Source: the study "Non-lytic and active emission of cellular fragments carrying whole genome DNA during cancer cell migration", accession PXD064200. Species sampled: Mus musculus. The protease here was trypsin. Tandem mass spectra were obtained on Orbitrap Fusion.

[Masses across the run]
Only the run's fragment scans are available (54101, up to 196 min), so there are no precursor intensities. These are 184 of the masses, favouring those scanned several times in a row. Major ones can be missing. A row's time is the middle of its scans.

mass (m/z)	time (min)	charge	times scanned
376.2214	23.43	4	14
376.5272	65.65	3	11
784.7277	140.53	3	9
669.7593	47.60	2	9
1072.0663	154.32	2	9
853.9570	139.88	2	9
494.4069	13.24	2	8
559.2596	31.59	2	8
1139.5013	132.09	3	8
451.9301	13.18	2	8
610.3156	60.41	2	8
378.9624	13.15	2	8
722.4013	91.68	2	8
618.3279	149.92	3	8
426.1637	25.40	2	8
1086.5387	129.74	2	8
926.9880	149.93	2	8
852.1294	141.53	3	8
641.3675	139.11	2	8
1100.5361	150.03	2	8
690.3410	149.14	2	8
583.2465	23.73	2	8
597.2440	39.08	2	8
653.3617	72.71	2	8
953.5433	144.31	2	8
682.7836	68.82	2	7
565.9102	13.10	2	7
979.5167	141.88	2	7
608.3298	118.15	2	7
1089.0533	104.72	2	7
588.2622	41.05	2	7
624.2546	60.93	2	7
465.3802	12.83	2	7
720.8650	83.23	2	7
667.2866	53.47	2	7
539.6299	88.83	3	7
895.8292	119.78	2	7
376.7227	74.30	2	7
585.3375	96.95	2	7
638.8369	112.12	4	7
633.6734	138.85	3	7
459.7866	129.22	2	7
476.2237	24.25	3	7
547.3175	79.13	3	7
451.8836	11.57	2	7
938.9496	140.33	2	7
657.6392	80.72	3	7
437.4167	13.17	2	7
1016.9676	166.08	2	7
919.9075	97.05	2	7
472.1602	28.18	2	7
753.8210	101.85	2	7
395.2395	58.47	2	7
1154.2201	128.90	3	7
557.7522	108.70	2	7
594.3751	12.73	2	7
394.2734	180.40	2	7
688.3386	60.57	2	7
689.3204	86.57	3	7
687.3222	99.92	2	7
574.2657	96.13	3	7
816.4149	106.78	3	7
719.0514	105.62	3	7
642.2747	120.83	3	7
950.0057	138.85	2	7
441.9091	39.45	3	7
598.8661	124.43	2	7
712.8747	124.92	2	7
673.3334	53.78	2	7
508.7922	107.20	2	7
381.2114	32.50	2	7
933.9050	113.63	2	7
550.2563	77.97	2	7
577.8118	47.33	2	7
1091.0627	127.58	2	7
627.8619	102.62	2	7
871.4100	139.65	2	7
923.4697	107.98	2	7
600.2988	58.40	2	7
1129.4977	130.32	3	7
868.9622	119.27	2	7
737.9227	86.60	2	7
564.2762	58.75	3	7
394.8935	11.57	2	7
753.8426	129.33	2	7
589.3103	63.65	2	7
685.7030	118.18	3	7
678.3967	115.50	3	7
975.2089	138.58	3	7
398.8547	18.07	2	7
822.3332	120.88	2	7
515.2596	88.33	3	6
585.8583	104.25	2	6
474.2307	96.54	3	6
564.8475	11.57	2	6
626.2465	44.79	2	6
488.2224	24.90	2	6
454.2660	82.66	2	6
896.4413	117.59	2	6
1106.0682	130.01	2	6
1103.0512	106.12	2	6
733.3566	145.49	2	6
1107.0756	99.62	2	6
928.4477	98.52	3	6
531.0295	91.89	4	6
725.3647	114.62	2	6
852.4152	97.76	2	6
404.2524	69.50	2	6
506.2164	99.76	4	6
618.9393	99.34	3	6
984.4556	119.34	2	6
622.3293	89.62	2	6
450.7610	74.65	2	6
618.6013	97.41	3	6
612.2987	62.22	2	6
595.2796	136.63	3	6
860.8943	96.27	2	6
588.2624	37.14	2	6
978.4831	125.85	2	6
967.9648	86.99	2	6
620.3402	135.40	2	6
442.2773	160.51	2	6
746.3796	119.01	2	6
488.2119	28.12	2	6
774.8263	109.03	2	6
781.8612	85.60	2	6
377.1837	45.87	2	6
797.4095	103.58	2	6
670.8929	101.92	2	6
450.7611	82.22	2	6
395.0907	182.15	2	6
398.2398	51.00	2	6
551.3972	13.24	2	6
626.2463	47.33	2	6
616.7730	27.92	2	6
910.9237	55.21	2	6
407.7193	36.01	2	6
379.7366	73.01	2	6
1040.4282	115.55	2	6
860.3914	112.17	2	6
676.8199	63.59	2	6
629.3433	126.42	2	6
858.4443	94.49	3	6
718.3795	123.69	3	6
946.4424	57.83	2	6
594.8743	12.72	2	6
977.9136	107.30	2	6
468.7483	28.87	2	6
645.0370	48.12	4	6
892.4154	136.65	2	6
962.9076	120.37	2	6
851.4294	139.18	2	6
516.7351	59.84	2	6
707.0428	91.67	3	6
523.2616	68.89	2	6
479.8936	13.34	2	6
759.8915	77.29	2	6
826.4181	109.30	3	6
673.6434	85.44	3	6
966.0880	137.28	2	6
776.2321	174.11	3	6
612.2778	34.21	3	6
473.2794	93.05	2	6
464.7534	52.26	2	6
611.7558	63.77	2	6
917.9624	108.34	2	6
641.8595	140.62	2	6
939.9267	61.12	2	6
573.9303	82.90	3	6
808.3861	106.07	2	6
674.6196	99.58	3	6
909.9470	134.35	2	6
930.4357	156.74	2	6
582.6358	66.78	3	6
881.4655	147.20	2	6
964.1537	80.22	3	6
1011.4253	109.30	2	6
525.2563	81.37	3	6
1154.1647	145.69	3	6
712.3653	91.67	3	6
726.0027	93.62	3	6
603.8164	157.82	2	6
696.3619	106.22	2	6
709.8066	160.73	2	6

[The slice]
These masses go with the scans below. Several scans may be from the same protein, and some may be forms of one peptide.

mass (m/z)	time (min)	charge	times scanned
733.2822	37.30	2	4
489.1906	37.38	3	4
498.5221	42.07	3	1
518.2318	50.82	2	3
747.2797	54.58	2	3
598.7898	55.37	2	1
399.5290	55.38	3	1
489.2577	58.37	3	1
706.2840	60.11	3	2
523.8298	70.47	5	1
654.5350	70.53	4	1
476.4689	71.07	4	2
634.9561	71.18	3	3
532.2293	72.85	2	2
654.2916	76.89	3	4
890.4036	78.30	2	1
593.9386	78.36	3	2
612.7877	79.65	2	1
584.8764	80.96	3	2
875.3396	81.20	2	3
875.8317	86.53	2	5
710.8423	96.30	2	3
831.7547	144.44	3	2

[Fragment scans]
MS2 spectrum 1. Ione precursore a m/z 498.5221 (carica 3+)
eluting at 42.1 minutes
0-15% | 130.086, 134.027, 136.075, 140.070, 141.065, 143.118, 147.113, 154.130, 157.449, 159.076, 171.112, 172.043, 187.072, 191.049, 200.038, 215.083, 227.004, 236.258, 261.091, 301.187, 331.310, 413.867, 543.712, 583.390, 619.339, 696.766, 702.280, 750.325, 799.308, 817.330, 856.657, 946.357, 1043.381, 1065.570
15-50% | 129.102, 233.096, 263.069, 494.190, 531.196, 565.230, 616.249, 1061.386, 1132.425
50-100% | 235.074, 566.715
Interpretation: TC(+58.01)VADES(+27.99)HAGC(+58.01)EK (very likely, 90%)
Protein: Albumin (ALB, P02769, Bos taurus), a common contaminant
Fragment assignments:
* 147.11 = y1
* 494.19 = y4
* 565.23 = y5
* 702.28 = y6
* 946.36 = y8
* 1061.39 = y9
* 531.20 = y9++
* 1132.43 = y10
* 566.72 = y10++
* 616.25 = y11++
* 263.07 = b2
* 129.10 = y1-H2O
* 130.09 = y1-NH3
* 799.31 = y7-H2O
* 1043.38 = y9-H2O
* 235.07 = a2
* 143.12 = int VA-CO
* 159.08 = int AD-CO
* 171.11 = int VA
* 187.07 = int AD
* 233.10 = int C(+58.01)V-CO
* 261.09 = int C(+58.01)V

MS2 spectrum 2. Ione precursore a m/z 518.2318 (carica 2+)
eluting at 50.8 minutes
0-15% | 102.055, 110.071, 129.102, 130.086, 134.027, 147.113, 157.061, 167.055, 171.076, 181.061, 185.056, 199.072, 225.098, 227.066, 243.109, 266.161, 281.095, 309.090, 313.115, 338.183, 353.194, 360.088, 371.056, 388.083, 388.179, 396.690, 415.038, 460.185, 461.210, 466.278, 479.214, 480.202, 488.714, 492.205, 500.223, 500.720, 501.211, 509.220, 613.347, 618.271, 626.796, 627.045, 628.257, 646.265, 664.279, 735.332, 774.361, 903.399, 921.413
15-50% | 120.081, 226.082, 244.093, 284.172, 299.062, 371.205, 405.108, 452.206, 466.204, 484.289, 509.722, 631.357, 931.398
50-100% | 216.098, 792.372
Interpretation: NEC(+58.01)FLSHK (near certain, 99%)
Protein: Albumin (ALB, P02769, Bos taurus), a common contaminant
Fragment assignments:
* 147.11 = y1
* 284.17 = y2
* 371.21 = y3
* 484.29 = y4
* 631.36 = y5
* 792.37 = y6
* 396.69 = y6++
* 921.41 = y7
* 461.21 = y7++
* 244.09 = b2
* 405.11 = b3
* 129.10 = y1-H2O
* 130.09 = y1-NH3
* 266.16 = y2-H2O
* 353.19 = y3-H2O
* 466.28 = y4-H2O
* 613.35 = y5-H2O
* 774.36 = y6-H2O
* 388.18 = y6-NH3++
* 903.40 = y7-H2O
* 452.21 = y7-H2O++
* 226.08 = b2-H2O
* 227.07 = b2-NH3
* 388.08 = b3-NH3
* 216.10 = a2
* 509.72 = parent-NH3++
* 225.10 = int SH
* 281.10 = int C(+58.01)F-CO
* 309.09 = int C(+58.01)F
* 338.18 = int LSH
* 102.06 = imm E
* 110.07 = imm H
* 120.08 = imm F

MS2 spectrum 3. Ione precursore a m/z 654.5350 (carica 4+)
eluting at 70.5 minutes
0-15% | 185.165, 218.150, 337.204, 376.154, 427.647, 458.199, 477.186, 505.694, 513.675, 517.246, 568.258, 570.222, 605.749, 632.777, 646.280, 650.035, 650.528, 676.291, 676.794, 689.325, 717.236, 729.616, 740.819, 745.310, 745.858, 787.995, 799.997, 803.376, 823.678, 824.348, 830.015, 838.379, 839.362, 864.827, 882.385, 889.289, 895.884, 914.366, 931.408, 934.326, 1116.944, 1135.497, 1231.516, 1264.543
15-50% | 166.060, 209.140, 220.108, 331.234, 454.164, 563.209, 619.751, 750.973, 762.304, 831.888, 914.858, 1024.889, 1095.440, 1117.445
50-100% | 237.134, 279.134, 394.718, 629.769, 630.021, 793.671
Interpretation: VHKEC(+58.01)C(+58.01)HGDLLEC(+58.01)ADDRADLAK (near certain, 99%)
Protein: Albumin (ALB, P02769, Bos taurus), a common contaminant
Fragment assignments:
* 218.15 = y2
* 331.23 = y3
* 337.20 = y6++
* 394.72 = y7++
* 1135.50 = y10
* 568.26 = y10++
* 1264.54 = y11
* 632.78 = y11++
* 689.33 = y12++
* 745.86 = y13++
* 803.38 = y14++
* 831.89 = y15++
* 750.97 = y19+++
* 793.67 = y20+++
* 839.36 = y21+++
* 629.77 = y21++++
* 237.13 = b2
* 477.19 = b7++
* 505.69 = b8++
* 563.21 = b9++
* 619.75 = b10++
* 676.29 = b11++
* 740.82 = b12++
* 914.37 = b15++
* 762.30 = b19+++
* 800.00 = b20+++
* 823.68 = b21+++
* 1116.94 = y19-H2O++
* 1117.45 = y19-NH3++
* 209.14 = a2
* 650.04 = parent-H2O++++
* 458.20 = int ADDR
* 630.02 = y21++++ isotope
* 676.79 = b11++ isotope

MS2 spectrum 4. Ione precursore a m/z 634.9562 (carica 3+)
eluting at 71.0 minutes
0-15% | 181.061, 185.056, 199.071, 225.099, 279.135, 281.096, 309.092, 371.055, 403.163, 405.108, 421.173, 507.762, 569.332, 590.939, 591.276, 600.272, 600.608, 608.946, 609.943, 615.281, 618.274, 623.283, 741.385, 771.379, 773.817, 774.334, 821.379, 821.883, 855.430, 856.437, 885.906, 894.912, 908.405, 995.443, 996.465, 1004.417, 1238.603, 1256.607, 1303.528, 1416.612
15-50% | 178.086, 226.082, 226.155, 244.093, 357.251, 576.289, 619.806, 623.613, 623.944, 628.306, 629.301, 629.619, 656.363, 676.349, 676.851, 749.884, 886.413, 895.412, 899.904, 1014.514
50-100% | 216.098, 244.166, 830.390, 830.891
Against scan 2, this peptide measures about 867.40 Da heavier. The peaks in common include that scan's b2 and b3. Moved by the same mass, divided by the ion's charge: scan 2's y1 to 1014.51 (y9 here), y3 to 1238.60 (y11 here), y6++ to 830.39 (y14++ here), y7++ to 894.91 (y15++ here).
Interpretation: NEC(+58.01)FLSHKDDSPDLPK (near certain, 99%)
Protein: Albumin (ALB, P02769, Bos taurus), a common contaminant
Fragment assignments:
* 244.17 = y2
* 357.25 = y3
* 569.33 = y5
* 656.36 = y6
* 886.41 = y8
* 1014.51 = y9
* 507.76 = y9++
* 576.29 = y10++
* 1238.60 = y11
* 619.81 = y11++
* 676.35 = y12++
* 749.88 = y13++
* 830.39 = y14++
* 894.91 = y15++
* 244.09 = b2
* 405.11 = b3
* 773.82 = b13++
* 226.16 = y2-H2O
* 821.38 = y14-H2O++
* 821.88 = y14-NH3++
* 885.91 = y15-H2O++
* 226.08 = b2-H2O
* 216.10 = a2
* 225.10 = int SH
* 281.10 = int C(+58.01)F-CO
* 309.09 = int C(+58.01)F
* 676.85 = y12++ isotope
* 830.89 = y14++ isotope
* 895.41 = y15++ isotope

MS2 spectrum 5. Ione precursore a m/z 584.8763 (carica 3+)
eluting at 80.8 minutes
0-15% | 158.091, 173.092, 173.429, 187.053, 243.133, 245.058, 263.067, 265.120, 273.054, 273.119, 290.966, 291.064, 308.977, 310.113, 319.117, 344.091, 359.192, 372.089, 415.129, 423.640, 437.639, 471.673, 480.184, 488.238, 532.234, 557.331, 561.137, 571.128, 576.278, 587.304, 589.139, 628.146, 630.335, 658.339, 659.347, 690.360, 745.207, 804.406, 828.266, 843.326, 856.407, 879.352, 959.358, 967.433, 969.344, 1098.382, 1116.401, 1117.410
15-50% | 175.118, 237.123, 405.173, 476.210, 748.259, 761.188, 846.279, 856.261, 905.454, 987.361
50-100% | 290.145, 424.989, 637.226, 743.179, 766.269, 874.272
Interpretation: EC(+58.01)C(+58.01)HGDLLEC(+58.01)ADDR (near certain, 99%)
Protein: Albumin (ALB, P02769, Bos taurus), a common contaminant
Fragment assignments:
* 175.12 = y1
* 290.15 = y2
* 405.17 = y3
* 476.21 = y4
* 637.23 = y5
* 319.12 = y5++
* 766.27 = y6
* 879.35 = y7
* 291.06 = b2
* 589.14 = b4
* 761.19 = b6
* 874.27 = b7
* 437.64 = b7++
* 987.36 = b8
* 1116.40 = b9
* 158.09 = y1-NH3
* 273.12 = y2-NH3
* 310.11 = y5-H2O++
* 748.26 = y6-H2O
* 273.05 = b2-H2O
* 571.13 = b4-H2O
* 628.15 = b5-H2O
* 743.18 = b6-H2O
* 372.09 = b6-H2O++
* 856.26 = b7-H2O
* 969.34 = b8-H2O
* 1098.38 = b9-H2O
* 263.07 = a2
* 846.28 = a7
* 959.36 = a8
* 243.13 = int LE
* 1117.41 = b9 isotope

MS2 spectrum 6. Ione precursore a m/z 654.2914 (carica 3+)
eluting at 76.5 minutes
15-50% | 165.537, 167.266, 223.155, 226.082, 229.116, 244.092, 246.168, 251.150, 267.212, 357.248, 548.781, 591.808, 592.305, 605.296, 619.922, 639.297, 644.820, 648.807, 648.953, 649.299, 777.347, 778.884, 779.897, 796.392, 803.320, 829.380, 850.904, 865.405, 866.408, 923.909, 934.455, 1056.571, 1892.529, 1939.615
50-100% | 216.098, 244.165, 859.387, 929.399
Interpretation: NEC(+58.01)FLSHK(+58.01)DDSPDLPK (long shot, 25%); else other (likely, 75%)
Protein: Albumin (ALB, P02769, Bos taurus), a common contaminant, if the peptide is right
Fragment assignments:
* 244.17 = y2
* 357.25 = y3
* 605.30 = y10++
* 648.81 = y11++
* 778.88 = y13++
* 859.39 = y14++
* 923.91 = y15++
* 244.09 = b2
* 226.08 = b2-H2O
* 216.10 = a2

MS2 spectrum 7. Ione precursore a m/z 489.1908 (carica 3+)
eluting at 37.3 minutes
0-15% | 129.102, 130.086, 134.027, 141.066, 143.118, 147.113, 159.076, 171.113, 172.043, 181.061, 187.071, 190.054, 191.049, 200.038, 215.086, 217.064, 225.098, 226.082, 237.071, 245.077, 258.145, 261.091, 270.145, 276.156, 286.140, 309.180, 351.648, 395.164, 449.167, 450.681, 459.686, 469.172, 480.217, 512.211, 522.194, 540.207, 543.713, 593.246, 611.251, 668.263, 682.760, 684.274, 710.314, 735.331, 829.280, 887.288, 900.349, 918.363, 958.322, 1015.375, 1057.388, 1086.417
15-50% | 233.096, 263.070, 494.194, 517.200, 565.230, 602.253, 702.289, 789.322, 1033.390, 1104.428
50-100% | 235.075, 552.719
Against scan 1, this peptide measures about 27.99 Da lighter. Shared peaks include that scan's b2, y1, y4, y5 and y6. Shifted by that mass, divided by the ion's charge: that scan's y8 to 918.36, y9 to 1033.39, y9++ to 517.20, y10 to 1104.43, y10++ to 552.72.
Interpretation: TC(+58.01)VADESHAGC(+58.01)EK (near certain, 99%)
Protein: Albumin (ALB, P02769, Bos taurus), a common contaminant
Fragment assignments:
* 147.11 = y1
* 276.16 = y2
* 494.19 = y4
* 565.23 = y5
* 702.29 = y6
* 351.65 = y6++
* 789.32 = y7
* 395.16 = y7++
* 918.36 = y8
* 459.69 = y8++
* 1033.39 = y9
* 517.20 = y9++
* 1104.43 = y10
* 552.72 = y10++
* 602.25 = y11++
* 682.76 = y12++
* 263.07 = b2
* 129.10 = y1-H2O
* 130.09 = y1-NH3
* 258.15 = y2-H2O
* 684.27 = y6-H2O
* 900.35 = y8-H2O
* 450.68 = y8-H2O++
* 1015.38 = y9-H2O
* 1086.42 = y10-H2O
* 543.71 = y10-H2O++
* 593.25 = y11-H2O++
* 235.08 = a2
* 143.12 = int VA-CO
* 159.08 = int AD-CO
* 171.11 = int VA
* 187.07 = int AD
* 225.10 = int SH
* 233.10 = int C(+58.01)V-CO
* 245.08 = int DE
* 261.09 = int C(+58.01)V
* 286.14 = int VAD
* 469.17 = int DESH

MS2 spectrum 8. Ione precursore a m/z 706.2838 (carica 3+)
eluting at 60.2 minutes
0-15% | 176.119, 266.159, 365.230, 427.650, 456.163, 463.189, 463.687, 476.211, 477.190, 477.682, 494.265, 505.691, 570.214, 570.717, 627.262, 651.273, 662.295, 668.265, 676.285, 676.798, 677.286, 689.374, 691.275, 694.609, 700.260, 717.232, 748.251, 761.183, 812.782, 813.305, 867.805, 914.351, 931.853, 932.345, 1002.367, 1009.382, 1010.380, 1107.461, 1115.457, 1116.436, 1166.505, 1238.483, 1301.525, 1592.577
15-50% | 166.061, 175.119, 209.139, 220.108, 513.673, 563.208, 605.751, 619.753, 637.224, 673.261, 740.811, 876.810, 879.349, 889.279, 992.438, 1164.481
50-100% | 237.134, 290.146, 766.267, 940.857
Against scan 5, this peptide measures about 364.22 Da heavier. The peaks in common include scan 5's y1, y2, y4, y5, y6 and y7. Moved by the same mass, divided by the ion's charge: that scan's b7 to 1238.48 (b10 here), b7++ to 619.75 (b10++ here).
Interpretation: VHKEC(+58.01)C(+58.01)HGDLLEC(+58.01)ADDR (near certain, 99%)
Protein: Albumin (ALB, P02769, Bos taurus), a common contaminant
Fragment assignments:
* 175.12 = y1
* 290.15 = y2
* 476.21 = y4
* 637.22 = y5
* 766.27 = y6
* 879.35 = y7
* 992.44 = y8
* 1107.46 = y9
* 1164.48 = y10
* 651.27 = y11++
* 876.81 = y14++
* 940.86 = y15++
* 1009.38 = y16++
* 673.26 = y16+++
* 237.13 = b2
* 365.23 = b3
* 1010.38 = b8
* 505.69 = b8++
* 563.21 = b9++
* 1238.48 = b10
* 619.75 = b10++
* 676.29 = b11++
* 740.81 = b12++
* 914.35 = b15++
* 748.25 = y6-H2O
* 867.81 = y14-H2O++
* 931.85 = y15-H2O++
* 932.35 = y15-NH3++
* 209.14 = a2
* 266.16 = int HK

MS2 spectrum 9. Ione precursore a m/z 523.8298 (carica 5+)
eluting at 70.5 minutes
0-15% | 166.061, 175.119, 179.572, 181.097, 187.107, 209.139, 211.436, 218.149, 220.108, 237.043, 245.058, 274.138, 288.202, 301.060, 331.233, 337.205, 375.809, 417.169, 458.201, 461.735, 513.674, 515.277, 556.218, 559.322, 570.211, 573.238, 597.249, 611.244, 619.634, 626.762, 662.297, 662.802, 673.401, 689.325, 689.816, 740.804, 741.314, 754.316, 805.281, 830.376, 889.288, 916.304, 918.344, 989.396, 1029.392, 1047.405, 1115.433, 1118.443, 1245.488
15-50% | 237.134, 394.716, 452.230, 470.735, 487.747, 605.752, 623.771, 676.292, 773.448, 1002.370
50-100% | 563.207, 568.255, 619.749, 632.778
Same neutral mass as scan 3, at another charge and at about the same time. Shared peaks include scan 3's b12++, y2, y3, y6++, y7++, y10++, y11++ and y12++.
Interpretation: VHKEC(+58.01)C(+58.01)HGDLLEC(+58.01)ADDRADLAK (near certain, 99%)
Protein: Albumin (ALB, P02769, Bos taurus), a common contaminant
Fragment assignments:
* 218.15 = y2
* 331.23 = y3
* 673.40 = y6
* 337.21 = y6++
* 394.72 = y7++
* 452.23 = y8++
* 487.75 = y9++
* 568.26 = y10++
* 632.78 = y11++
* 689.33 = y12++
* 237.13 = b2
* 563.21 = b9++
* 375.81 = b9+++
* 619.75 = b10++
* 676.29 = b11++
* 740.80 = b12++
* 623.77 = y11-H2O++
* 611.24 = b10-NH3++
* 209.14 = a2
* 458.20 = int ADDR
* 556.22 = int HKEC(+58.01)

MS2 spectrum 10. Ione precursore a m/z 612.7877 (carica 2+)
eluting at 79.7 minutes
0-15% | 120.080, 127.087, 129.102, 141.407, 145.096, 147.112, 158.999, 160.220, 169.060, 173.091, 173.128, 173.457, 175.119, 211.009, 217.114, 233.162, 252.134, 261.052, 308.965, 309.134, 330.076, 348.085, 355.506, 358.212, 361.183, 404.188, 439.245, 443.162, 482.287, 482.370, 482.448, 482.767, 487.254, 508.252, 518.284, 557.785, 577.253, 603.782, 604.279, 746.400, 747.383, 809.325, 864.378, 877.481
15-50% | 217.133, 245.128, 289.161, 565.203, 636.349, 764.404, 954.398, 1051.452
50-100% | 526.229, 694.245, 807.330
Interpretation: (+27.99)-C(+58.01)ASIQKFGER (toss-up, 45%); else (+27.99)-C(+58.01)ASLQKFGER (toss-up, 45%)
The I/L forms fit the peaks equally well.
Protein: Albumin (ALB, P02769, Bos taurus), a common contaminant
Fragment assignments, assuming the first:
* 175.12 = y1
* 361.18 = y3
* 508.25 = y4
* 636.35 = y5
* 764.40 = y6
* 877.48 = y7
* 439.25 = y7++
* 482.77 = y8++
* 518.28 = y9++
* 261.05 = b2
* 348.09 = b3
* 864.38 = b7
* 746.40 = y6-H2O
* 747.38 = y6-NH3
* 330.08 = b3-H2O
* 443.16 = b4-H2O
* 603.78 = parent-H2O++
* 604.28 = parent-NH3++
* 120.08 = imm F

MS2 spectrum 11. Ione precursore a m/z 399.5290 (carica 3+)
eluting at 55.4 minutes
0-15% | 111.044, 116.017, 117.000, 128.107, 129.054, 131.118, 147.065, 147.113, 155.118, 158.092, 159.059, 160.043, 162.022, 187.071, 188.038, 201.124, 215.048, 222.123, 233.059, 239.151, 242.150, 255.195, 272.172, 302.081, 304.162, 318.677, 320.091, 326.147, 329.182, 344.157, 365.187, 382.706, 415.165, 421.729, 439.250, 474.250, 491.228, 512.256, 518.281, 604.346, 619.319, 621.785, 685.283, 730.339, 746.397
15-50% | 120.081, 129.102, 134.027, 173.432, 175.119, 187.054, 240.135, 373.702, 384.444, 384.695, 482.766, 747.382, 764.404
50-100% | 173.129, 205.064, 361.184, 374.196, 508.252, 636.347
Interpretation: C(+58.01)ASIQKFGER (toss-up, 50%); else C(+58.01)ASLQKFGER (toss-up, 50%)
The I/L forms fit the peaks equally well.
Protein: Albumin (ALB, P02769, Bos taurus), a common contaminant
Fragment assignments, assuming the first:
* 175.12 = y1
* 304.16 = y2
* 361.18 = y3
* 508.25 = y4
* 636.35 = y5
* 318.68 = y5++
* 764.40 = y6
* 382.71 = y6++
* 439.25 = y7++
* 482.77 = y8++
* 518.28 = y9++
* 233.06 = b2
* 320.09 = b3
* 158.09 = y1-NH3
* 344.16 = y3-NH3
* 491.23 = y4-NH3
* 619.32 = y5-NH3
* 746.40 = y6-H2O
* 747.38 = y6-NH3
* 373.70 = y6-H2O++
* 374.20 = y6-NH3++
* 474.25 = y8-NH3++
* 215.05 = b2-H2O
* 302.08 = b3-H2O
* 415.17 = b4-H2O
* 134.03 = a1
* 205.06 = a2
* 173.13 = int SI-CO
* 187.07 = int GE
* 201.12 = int SI
* 242.15 = int IQ
* 329.18 = int SIQ
* 120.08 = imm F

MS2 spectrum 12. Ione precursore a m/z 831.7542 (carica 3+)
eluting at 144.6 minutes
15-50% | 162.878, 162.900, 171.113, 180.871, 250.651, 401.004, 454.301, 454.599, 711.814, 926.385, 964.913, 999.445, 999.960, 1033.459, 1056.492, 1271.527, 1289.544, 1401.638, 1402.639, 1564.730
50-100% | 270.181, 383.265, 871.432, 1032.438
Interpretation: GLVLIAFSQYLQQC(+58.01)PFDEHVK (very likely, 90%)
Protein: Albumin (ALB, P02769, Bos taurus), a common contaminant
Fragment assignments:
* 871.43 = y7
* 1032.44 = y8
* 1401.64 = y11
* 1564.73 = y12
* 999.45 = y16++
* 171.11 = b2
* 270.18 = b3
* 383.27 = b4
* 1271.53 = y10-NH3
* 1402.64 = y11 isotope

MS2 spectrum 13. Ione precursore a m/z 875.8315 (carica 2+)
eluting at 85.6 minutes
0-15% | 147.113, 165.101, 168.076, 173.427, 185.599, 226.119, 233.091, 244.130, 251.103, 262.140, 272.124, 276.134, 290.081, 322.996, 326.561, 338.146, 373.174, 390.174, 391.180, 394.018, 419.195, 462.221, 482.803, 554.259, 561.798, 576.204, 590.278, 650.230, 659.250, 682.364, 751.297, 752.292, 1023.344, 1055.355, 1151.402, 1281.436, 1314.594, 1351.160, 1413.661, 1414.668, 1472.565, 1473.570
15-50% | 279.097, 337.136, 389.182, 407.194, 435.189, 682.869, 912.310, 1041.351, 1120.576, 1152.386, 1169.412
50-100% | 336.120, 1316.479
Interpretation: YN(+0.98)GVFQEC(+58.01)C(+58.01)QAEDK (near certain, 98%)
Protein: Albumin (ALB, P02769, Bos taurus), a common contaminant
Fragment assignments:
* 147.11 = y1
* 262.14 = y2
* 391.18 = y3
* 462.22 = y4
* 590.28 = y5
* 751.30 = y6
* 912.31 = y7
* 1041.35 = y8
* 1169.41 = y9
* 1316.48 = y10
* 1472.57 = y12
* 279.10 = b2
* 336.12 = b3
* 435.19 = b4
* 244.13 = y2-H2O
* 373.17 = y3-H2O
* 1023.34 = y8-H2O
* 1151.40 = y9-H2O
* 1152.39 = y9-NH3
* 576.20 = y9-H2O++
* 650.23 = y10-NH3++
* 251.10 = a2
* 407.19 = a4
* 272.12 = int N(+0.98)GV
* 276.13 = int FQ
* 290.08 = int C(+58.01)Q
* 419.20 = int N(+0.98)GVF
* 1473.57 = y12 isotope

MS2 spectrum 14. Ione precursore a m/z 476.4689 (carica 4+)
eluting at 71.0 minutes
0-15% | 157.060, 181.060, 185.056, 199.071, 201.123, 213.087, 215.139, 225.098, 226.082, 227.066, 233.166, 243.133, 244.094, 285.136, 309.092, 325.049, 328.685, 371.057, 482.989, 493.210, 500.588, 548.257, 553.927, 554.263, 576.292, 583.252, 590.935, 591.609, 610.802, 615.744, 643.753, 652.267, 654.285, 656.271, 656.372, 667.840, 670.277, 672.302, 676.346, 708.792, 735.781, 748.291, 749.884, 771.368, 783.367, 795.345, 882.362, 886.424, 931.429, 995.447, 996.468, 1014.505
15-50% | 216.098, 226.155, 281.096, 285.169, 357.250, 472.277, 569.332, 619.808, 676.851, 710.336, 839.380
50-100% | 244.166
Same neutral mass as scan 4, in a different charge state and at about the same time. Recurring here: scan 4's y5, y6, y8, y9, y10++, y11++, y12++ and y13++.
Interpretation: NEC(+58.01)FLSHKDDSPDLPK (near certain, 99%)
Protein: Albumin (ALB, P02769, Bos taurus), a common contaminant
Fragment assignments:
* 244.17 = y2
* 357.25 = y3
* 472.28 = y4
* 569.33 = y5
* 285.17 = y5++
* 656.37 = y6
* 328.69 = y6++
* 886.42 = y8
* 1014.51 = y9
* 576.29 = y10++
* 619.81 = y11++
* 676.35 = y12++
* 749.88 = y13++
* 553.93 = y14+++
* 244.09 = b2
* 226.16 = y2-H2O
* 610.80 = y11-H2O++
* 667.84 = y12-NH3++
* 226.08 = b2-H2O
* 227.07 = b2-NH3
* 615.74 = b10-NH3++
* 216.10 = a2
* 201.12 = int LS
* 213.09 = int PD
* 225.10 = int SH
* 281.10 = int C(+58.01)F-CO
* 309.09 = int C(+58.01)F
* 554.26 = y14+++ isotope
* 676.85 = y12++ isotope

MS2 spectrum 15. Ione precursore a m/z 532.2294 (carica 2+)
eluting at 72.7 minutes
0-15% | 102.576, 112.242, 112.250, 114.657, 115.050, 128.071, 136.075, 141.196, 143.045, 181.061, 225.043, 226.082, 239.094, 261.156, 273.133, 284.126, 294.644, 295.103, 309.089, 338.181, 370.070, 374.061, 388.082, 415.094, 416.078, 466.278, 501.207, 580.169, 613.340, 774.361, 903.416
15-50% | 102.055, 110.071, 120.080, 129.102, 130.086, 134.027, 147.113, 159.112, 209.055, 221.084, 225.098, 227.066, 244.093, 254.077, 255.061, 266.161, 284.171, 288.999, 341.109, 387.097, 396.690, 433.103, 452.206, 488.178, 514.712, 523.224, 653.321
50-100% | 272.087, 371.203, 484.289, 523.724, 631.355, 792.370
Against scan 2, the neutral mass is about 28.00 Da heavier. The peaks in common include that scan's y1, y2, y3, y4, y5, y6 and y6++. Moved by the same mass: that scan's b2 to 272.09, b3 to 433.10.
Interpretation: (+27.99)-NEC(+58.01)FLSHK (likely, 80%); else other (long shot, 20%)
Protein: Albumin (ALB, P02769, Bos taurus), a common contaminant, if the peptide is right
Fragment assignments:
* 147.11 = y1
* 284.17 = y2
* 371.20 = y3
* 484.29 = y4
* 631.36 = y5
* 792.37 = y6
* 396.69 = y6++
* 143.05 = b1
* 272.09 = b2
* 433.10 = b3
* 580.17 = b4
* 129.10 = y1-H2O
* 130.09 = y1-NH3
* 266.16 = y2-H2O
* 466.28 = y4-H2O
* 613.34 = y5-H2O
* 774.36 = y6-H2O
* 452.21 = y7-H2O++
* 254.08 = b2-H2O
* 255.06 = b2-NH3
* 415.09 = b3-H2O
* 416.08 = b3-NH3
* 115.05 = a1
* 244.09 = a2
* 523.22 = parent-H2O++
* 225.10 = int SH
* 309.09 = int C(+58.01)F
* 338.18 = int LSH
* 102.06 = imm E
* 110.07 = imm H
* 120.08 = imm F

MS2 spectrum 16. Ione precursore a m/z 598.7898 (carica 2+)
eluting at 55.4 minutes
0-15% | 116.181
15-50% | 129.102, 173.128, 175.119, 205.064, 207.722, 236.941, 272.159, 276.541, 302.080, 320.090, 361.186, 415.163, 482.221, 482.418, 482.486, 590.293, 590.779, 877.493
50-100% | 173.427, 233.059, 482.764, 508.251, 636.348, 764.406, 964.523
Interpretation: C(+58.01)ASIQKFGER (toss-up, 50%); else C(+58.01)ASLQKFGER (toss-up, 50%)
The I/L forms fit the peaks equally well.
Protein: Albumin (ALB, P02769, Bos taurus), a common contaminant
Fragment assignments, assuming the first:
* 175.12 = y1
* 361.19 = y3
* 508.25 = y4
* 636.35 = y5
* 764.41 = y6
* 877.49 = y7
* 964.52 = y8
* 482.76 = y8++
* 233.06 = b2
* 320.09 = b3
* 302.08 = b3-H2O
* 415.16 = b4-H2O
* 205.06 = a2
* 272.16 = int ASI

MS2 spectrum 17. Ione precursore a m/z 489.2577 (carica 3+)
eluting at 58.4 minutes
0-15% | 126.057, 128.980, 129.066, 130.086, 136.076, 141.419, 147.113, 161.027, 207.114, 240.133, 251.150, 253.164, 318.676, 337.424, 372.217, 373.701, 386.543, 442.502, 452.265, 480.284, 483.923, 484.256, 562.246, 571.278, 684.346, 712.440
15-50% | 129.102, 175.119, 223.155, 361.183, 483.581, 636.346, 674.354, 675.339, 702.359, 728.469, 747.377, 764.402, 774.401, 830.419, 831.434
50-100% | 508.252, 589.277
Interpretation: LRC(+58.01)ASIQKFGER (near certain, 99%)
Protein: Albumin (ALB, P02769, Bos taurus), a common contaminant
Fragment assignments:
* 175.12 = y1
* 361.18 = y3
* 508.25 = y4
* 636.35 = y5
* 318.68 = y5++
* 764.40 = y6
* 589.28 = b5
* 702.36 = b6
* 830.42 = b7
* 747.38 = y6-NH3
* 373.70 = y6-H2O++
* 253.16 = b2-NH3
* 684.35 = b6-H2O
* 483.58 = parent-NH3+++

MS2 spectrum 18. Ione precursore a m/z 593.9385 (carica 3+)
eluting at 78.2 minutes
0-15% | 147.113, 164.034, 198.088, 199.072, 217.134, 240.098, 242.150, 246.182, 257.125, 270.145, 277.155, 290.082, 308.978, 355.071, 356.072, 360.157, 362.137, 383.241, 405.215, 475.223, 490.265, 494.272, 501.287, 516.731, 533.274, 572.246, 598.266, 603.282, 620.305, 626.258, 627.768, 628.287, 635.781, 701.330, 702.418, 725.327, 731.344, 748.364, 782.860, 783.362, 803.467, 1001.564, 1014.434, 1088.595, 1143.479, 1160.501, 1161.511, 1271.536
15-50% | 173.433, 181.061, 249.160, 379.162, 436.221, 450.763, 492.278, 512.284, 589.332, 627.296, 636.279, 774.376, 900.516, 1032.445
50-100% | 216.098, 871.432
Interpretation: SQYLQQC(+58.01)PFDEHVK (near certain, 99%)
Protein: Albumin (ALB, P02769, Bos taurus), a common contaminant
Fragment assignments:
* 147.11 = y1
* 246.18 = y2
* 383.24 = y3
* 512.28 = y4
* 774.38 = y6
* 871.43 = y7
* 436.22 = y7++
* 1032.45 = y8
* 516.73 = y8++
* 1160.50 = y9
* 701.33 = y11++
* 782.86 = y12++
* 216.10 = b2
* 379.16 = b3
* 620.31 = b5
* 748.36 = b6
* 494.27 = y4-H2O
* 1014.43 = y8-H2O
* 1143.48 = y9-NH3
* 572.25 = y9-NH3++
* 1271.54 = y10-NH3
* 635.78 = y10-H2O++
* 636.28 = y10-NH3++
* 198.09 = b2-H2O
* 199.07 = b2-NH3
* 362.14 = b3-NH3
* 475.22 = b4-NH3
* 603.28 = b5-NH3
* 731.34 = b6-NH3
* 242.15 = int LQ
* 249.16 = int YL-CO
* 257.13 = int QQ
* 277.16 = int YL
* 290.08 = int QC(+58.01)
* 360.16 = int PFD
* 405.22 = int QYL
* 533.27 = int QYLQ
* 626.26 = int PFDEH
* 725.33 = int PFDEHV
* 783.36 = y12++ isotope
* 1161.51 = y9 isotope

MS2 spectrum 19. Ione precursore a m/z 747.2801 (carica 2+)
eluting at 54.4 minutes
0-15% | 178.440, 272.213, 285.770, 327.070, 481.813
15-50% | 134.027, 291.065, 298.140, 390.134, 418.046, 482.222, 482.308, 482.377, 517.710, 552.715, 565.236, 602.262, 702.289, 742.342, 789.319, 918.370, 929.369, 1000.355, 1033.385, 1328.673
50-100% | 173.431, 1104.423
Relative to scan 7, the neutral mass is about 28.00 Da heavier. Recurring here: that scan's y5, y6, y7, y8, y9, y10, y10++ and y11++. Moved by the same mass: that scan's b2 to 291.07.
Interpretation: (+27.99)-TC(+58.01)VADESHAGC(+58.01)EK (likely, 70%); else T(+27.99)C(+58.01)VADESHAGC(+58.01)EK (long shot, 20%)
Positional isomers that this scan does not fully resolve.
Protein: Albumin (ALB, P02769, Bos taurus), a common contaminant
Fragment assignments, assuming the first:
* 565.24 = y5
* 702.29 = y6
* 789.32 = y7
* 918.37 = y8
* 1033.39 = y9
* 1104.42 = y10
* 552.72 = y10++
* 602.26 = y11++
* 291.07 = b2
* 390.13 = b3
* 1000.36 = b9

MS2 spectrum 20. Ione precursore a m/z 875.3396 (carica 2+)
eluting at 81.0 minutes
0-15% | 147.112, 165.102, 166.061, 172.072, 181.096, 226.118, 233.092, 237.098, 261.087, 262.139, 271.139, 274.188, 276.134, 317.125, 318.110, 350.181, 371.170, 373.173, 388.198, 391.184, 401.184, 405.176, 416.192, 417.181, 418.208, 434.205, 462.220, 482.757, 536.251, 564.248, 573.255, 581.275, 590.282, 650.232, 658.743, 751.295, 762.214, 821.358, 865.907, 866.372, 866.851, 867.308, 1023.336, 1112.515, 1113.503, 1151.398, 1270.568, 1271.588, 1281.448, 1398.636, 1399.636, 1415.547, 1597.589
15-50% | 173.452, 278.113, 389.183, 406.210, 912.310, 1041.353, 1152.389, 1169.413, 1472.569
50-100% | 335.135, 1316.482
Against scan 13, this peptide measures about 0.98 Da lighter. Shared peaks include scan 13's y4, y5, y6, y7, y8, y9, y10 and y12. Shifted by that mass: scan 13's b2 to 278.11, b3 to 335.14, b4 to 434.21.
Interpretation: YNGVFQEC(+58.01)C(+58.01)QAEDK (near certain, 98%)
Protein: Albumin (ALB, P02769, Bos taurus), a common contaminant
Fragment assignments:
* 147.11 = y1
* 262.14 = y2
* 391.18 = y3
* 462.22 = y4
* 590.28 = y5
* 751.30 = y6
* 912.31 = y7
* 1041.35 = y8
* 1169.41 = y9
* 1316.48 = y10
* 658.74 = y10++
* 1415.55 = y11
* 1472.57 = y12
* 278.11 = b2
* 335.14 = b3
* 434.21 = b4
* 581.28 = b5
* 373.17 = y3-H2O
* 573.26 = y5-NH3
* 1023.34 = y8-H2O
* 1151.40 = y9-H2O
* 1152.39 = y9-NH3
* 650.23 = y10-NH3++
* 261.09 = b2-NH3
* 317.13 = b3-H2O
* 318.11 = b3-NH3
* 416.19 = b4-H2O
* 417.18 = b4-NH3
* 564.25 = b5-NH3
* 406.21 = a4
* 172.07 = int NG
* 271.14 = int NGV
* 276.13 = int FQ
* 405.18 = int FQE
* 418.21 = int NGVF

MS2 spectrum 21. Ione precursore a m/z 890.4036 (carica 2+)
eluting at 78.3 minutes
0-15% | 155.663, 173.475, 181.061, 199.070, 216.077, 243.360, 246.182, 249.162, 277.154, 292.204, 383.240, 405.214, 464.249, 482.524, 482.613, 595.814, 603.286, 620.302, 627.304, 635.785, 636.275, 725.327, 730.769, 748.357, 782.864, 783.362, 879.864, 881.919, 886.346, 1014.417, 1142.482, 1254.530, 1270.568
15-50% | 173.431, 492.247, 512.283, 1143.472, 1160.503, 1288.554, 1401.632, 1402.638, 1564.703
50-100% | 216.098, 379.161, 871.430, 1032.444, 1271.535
The same neutral mass as scan 18, in a different charge state and at about the same time. The peaks in common include scan 18's b6, y2, y3, y4, y7, y8, y9 and y12++.
Interpretation: SQYLQQC(+58.01)PFDEHVK (near certain, 99%)
Protein: Albumin (ALB, P02769, Bos taurus), a common contaminant
Fragment assignments:
* 246.18 = y2
* 383.24 = y3
* 512.28 = y4
* 627.30 = y5
* 871.43 = y7
* 1032.44 = y8
* 1160.50 = y9
* 1288.55 = y10
* 1401.63 = y11
* 1564.70 = y12
* 782.86 = y12++
* 216.10 = b2
* 379.16 = b3
* 492.25 = b4
* 620.30 = b5
* 748.36 = b6
* 1014.42 = y8-H2O
* 1142.48 = y9-H2O
* 1143.47 = y9-NH3
* 1270.57 = y10-H2O
* 1271.54 = y10-NH3
* 635.79 = y10-H2O++
* 636.28 = y10-NH3++
* 199.07 = b2-NH3
* 603.29 = b5-NH3
* 464.25 = a4
* 277.15 = int YL
* 405.21 = int QYL
* 725.33 = int PFDEHV
* 783.36 = y12++ isotope
* 1402.64 = y11 isotope

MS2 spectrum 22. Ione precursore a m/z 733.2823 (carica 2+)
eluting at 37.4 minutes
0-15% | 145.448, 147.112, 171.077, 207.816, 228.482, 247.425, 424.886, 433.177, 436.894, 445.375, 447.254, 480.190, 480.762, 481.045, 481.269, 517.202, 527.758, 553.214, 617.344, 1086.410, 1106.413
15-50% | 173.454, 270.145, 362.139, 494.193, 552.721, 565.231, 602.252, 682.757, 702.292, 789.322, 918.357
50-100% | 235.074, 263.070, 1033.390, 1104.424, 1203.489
The same neutral mass as scan 7, at another charge and at about the same time. The peaks in common include that scan's y7, y8, y9, y9++, y10, y10++, y11++ and y12++.
Interpretation: TC(+58.01)VADESHAGC(+58.01)EK (near certain, 99%)
Protein: Albumin (ALB, P02769, Bos taurus), a common contaminant
Fragment assignments:
* 147.11 = y1
* 494.19 = y4
* 565.23 = y5
* 702.29 = y6
* 789.32 = y7
* 918.36 = y8
* 1033.39 = y9
* 517.20 = y9++
* 1104.42 = y10
* 552.72 = y10++
* 1203.49 = y11
* 602.25 = y11++
* 682.76 = y12++
* 263.07 = b2
* 362.14 = b3
* 433.18 = b4
* 1086.41 = y10-H2O
* 235.07 = a2

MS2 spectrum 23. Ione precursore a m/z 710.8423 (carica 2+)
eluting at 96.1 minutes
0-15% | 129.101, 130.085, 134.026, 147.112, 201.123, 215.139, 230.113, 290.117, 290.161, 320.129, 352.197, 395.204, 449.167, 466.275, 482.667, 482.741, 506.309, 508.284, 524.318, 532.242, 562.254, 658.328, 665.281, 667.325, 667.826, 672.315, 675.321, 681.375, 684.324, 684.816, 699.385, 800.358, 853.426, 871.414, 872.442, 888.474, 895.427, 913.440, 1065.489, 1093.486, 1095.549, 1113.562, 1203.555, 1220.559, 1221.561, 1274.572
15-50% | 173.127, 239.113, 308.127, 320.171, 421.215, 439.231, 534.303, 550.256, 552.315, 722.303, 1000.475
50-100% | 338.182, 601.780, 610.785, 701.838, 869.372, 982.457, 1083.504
Interpretation: SLHTLFGDELC(+58.01)K (near certain, 99%)
Protein: Albumin (ALB, P02769, Bos taurus), a common contaminant
Fragment assignments:
* 147.11 = y1
* 308.13 = y2
* 421.22 = y3
* 550.26 = y4
* 665.28 = y5
* 722.30 = y6
* 869.37 = y7
* 982.46 = y8
* 1083.50 = y9
* 1220.56 = y10
* 610.79 = y10++
* 667.33 = y11++
* 201.12 = b2
* 338.18 = b3
* 439.23 = b4
* 552.32 = b5
* 699.39 = b6
* 1000.48 = b9
* 1113.56 = b10
* 1274.57 = b11
* 129.10 = y1-H2O
* 130.09 = y1-NH3
* 290.12 = y2-H2O
* 532.24 = y4-H2O
* 1065.49 = y9-H2O
* 601.78 = y10-H2O++
* 658.33 = y11-H2O++
* 320.17 = b3-H2O
* 534.30 = b5-H2O
* 681.38 = b6-H2O
* 853.43 = b8-H2O
* 1095.55 = b10-H2O
* 173.13 = a2
* 524.32 = a5
* 701.84 = parent-H2O++
* 215.14 = int TL
* 239.11 = int HT
* 352.20 = int LHT
* 449.17 = int FGDE
* 667.83 = y11++ isotope
* 1221.56 = y10 isotope

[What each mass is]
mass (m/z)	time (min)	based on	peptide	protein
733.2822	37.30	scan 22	TC(+58.01)VADESHAGC(+58.01)EK	ALB of Bos taurus, a contaminant
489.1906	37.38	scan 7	TC(+58.01)VADESHAGC(+58.01)EK	ALB of Bos taurus, a contaminant
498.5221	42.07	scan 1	TC(+58.01)VADES(+27.99)HAGC(+58.01)EK	ALB of Bos taurus, a contaminant
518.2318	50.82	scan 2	NEC(+58.01)FLSHK	ALB of Bos taurus, a contaminant
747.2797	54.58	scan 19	(+27.99)-TC(+58.01)VADESHAGC(+58.01)EK (site uncertain)	ALB of Bos taurus, a contaminant
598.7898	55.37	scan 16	C(+58.01)ASIQKFGER (I or L uncertain)	ALB of Bos taurus, a contaminant
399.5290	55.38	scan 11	C(+58.01)ASIQKFGER (I or L uncertain)	ALB of Bos taurus, a contaminant
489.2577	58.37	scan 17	LRC(+58.01)ASIQKFGER	ALB of Bos taurus, a contaminant
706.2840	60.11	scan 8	VHKEC(+58.01)C(+58.01)HGDLLEC(+58.01)ADDR	ALB of Bos taurus, a contaminant
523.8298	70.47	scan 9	VHKEC(+58.01)C(+58.01)HGDLLEC(+58.01)ADDRADLAK	ALB of Bos taurus, a contaminant
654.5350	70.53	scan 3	VHKEC(+58.01)C(+58.01)HGDLLEC(+58.01)ADDRADLAK	ALB of Bos taurus, a contaminant
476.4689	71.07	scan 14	NEC(+58.01)FLSHKDDSPDLPK	ALB of Bos taurus, a contaminant
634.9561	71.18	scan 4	NEC(+58.01)FLSHKDDSPDLPK	ALB of Bos taurus, a contaminant
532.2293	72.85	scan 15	(+27.99)-NEC(+58.01)FLSHK (uncertain)	ALB of Bos taurus, a contaminant, if the peptide is right
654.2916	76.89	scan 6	NEC(+58.01)FLSHK(+58.01)DDSPDLPK (only a guess)	ALB of Bos taurus, a contaminant, if the peptide is right
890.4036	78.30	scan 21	SQYLQQC(+58.01)PFDEHVK	ALB of Bos taurus, a contaminant
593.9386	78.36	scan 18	SQYLQQC(+58.01)PFDEHVK	ALB of Bos taurus, a contaminant
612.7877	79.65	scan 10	(+27.99)-C(+58.01)ASIQKFGER (I or L uncertain)	ALB of Bos taurus, a contaminant
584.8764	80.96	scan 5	EC(+58.01)C(+58.01)HGDLLEC(+58.01)ADDR	ALB of Bos taurus, a contaminant
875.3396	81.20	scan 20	YNGVFQEC(+58.01)C(+58.01)QAEDK	ALB of Bos taurus, a contaminant
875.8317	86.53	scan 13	YN(+0.98)GVFQEC(+58.01)C(+58.01)QAEDK	ALB of Bos taurus, a contaminant
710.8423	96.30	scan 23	SLHTLFGDELC(+58.01)K	ALB of Bos taurus, a contaminant
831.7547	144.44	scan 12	GLVLIAFSQYLQQC(+58.01)PFDEHVK	ALB of Bos taurus, a contaminant

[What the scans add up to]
- Scans 1, 2, 3, 4, 5, 7, 8, 9, 10, 11, 12, 13, 14, 16, 17, 18, 19, 20, 21, 22 and 23: 12 peptides of Albumin (ALB, P02769, Bos taurus), a common contaminant. These scans cover residues 45-65, 76-100, 123-138, 184-197, 221-232 and 264-285 of its 607 residues. Scans 6 and 15 may belong here too.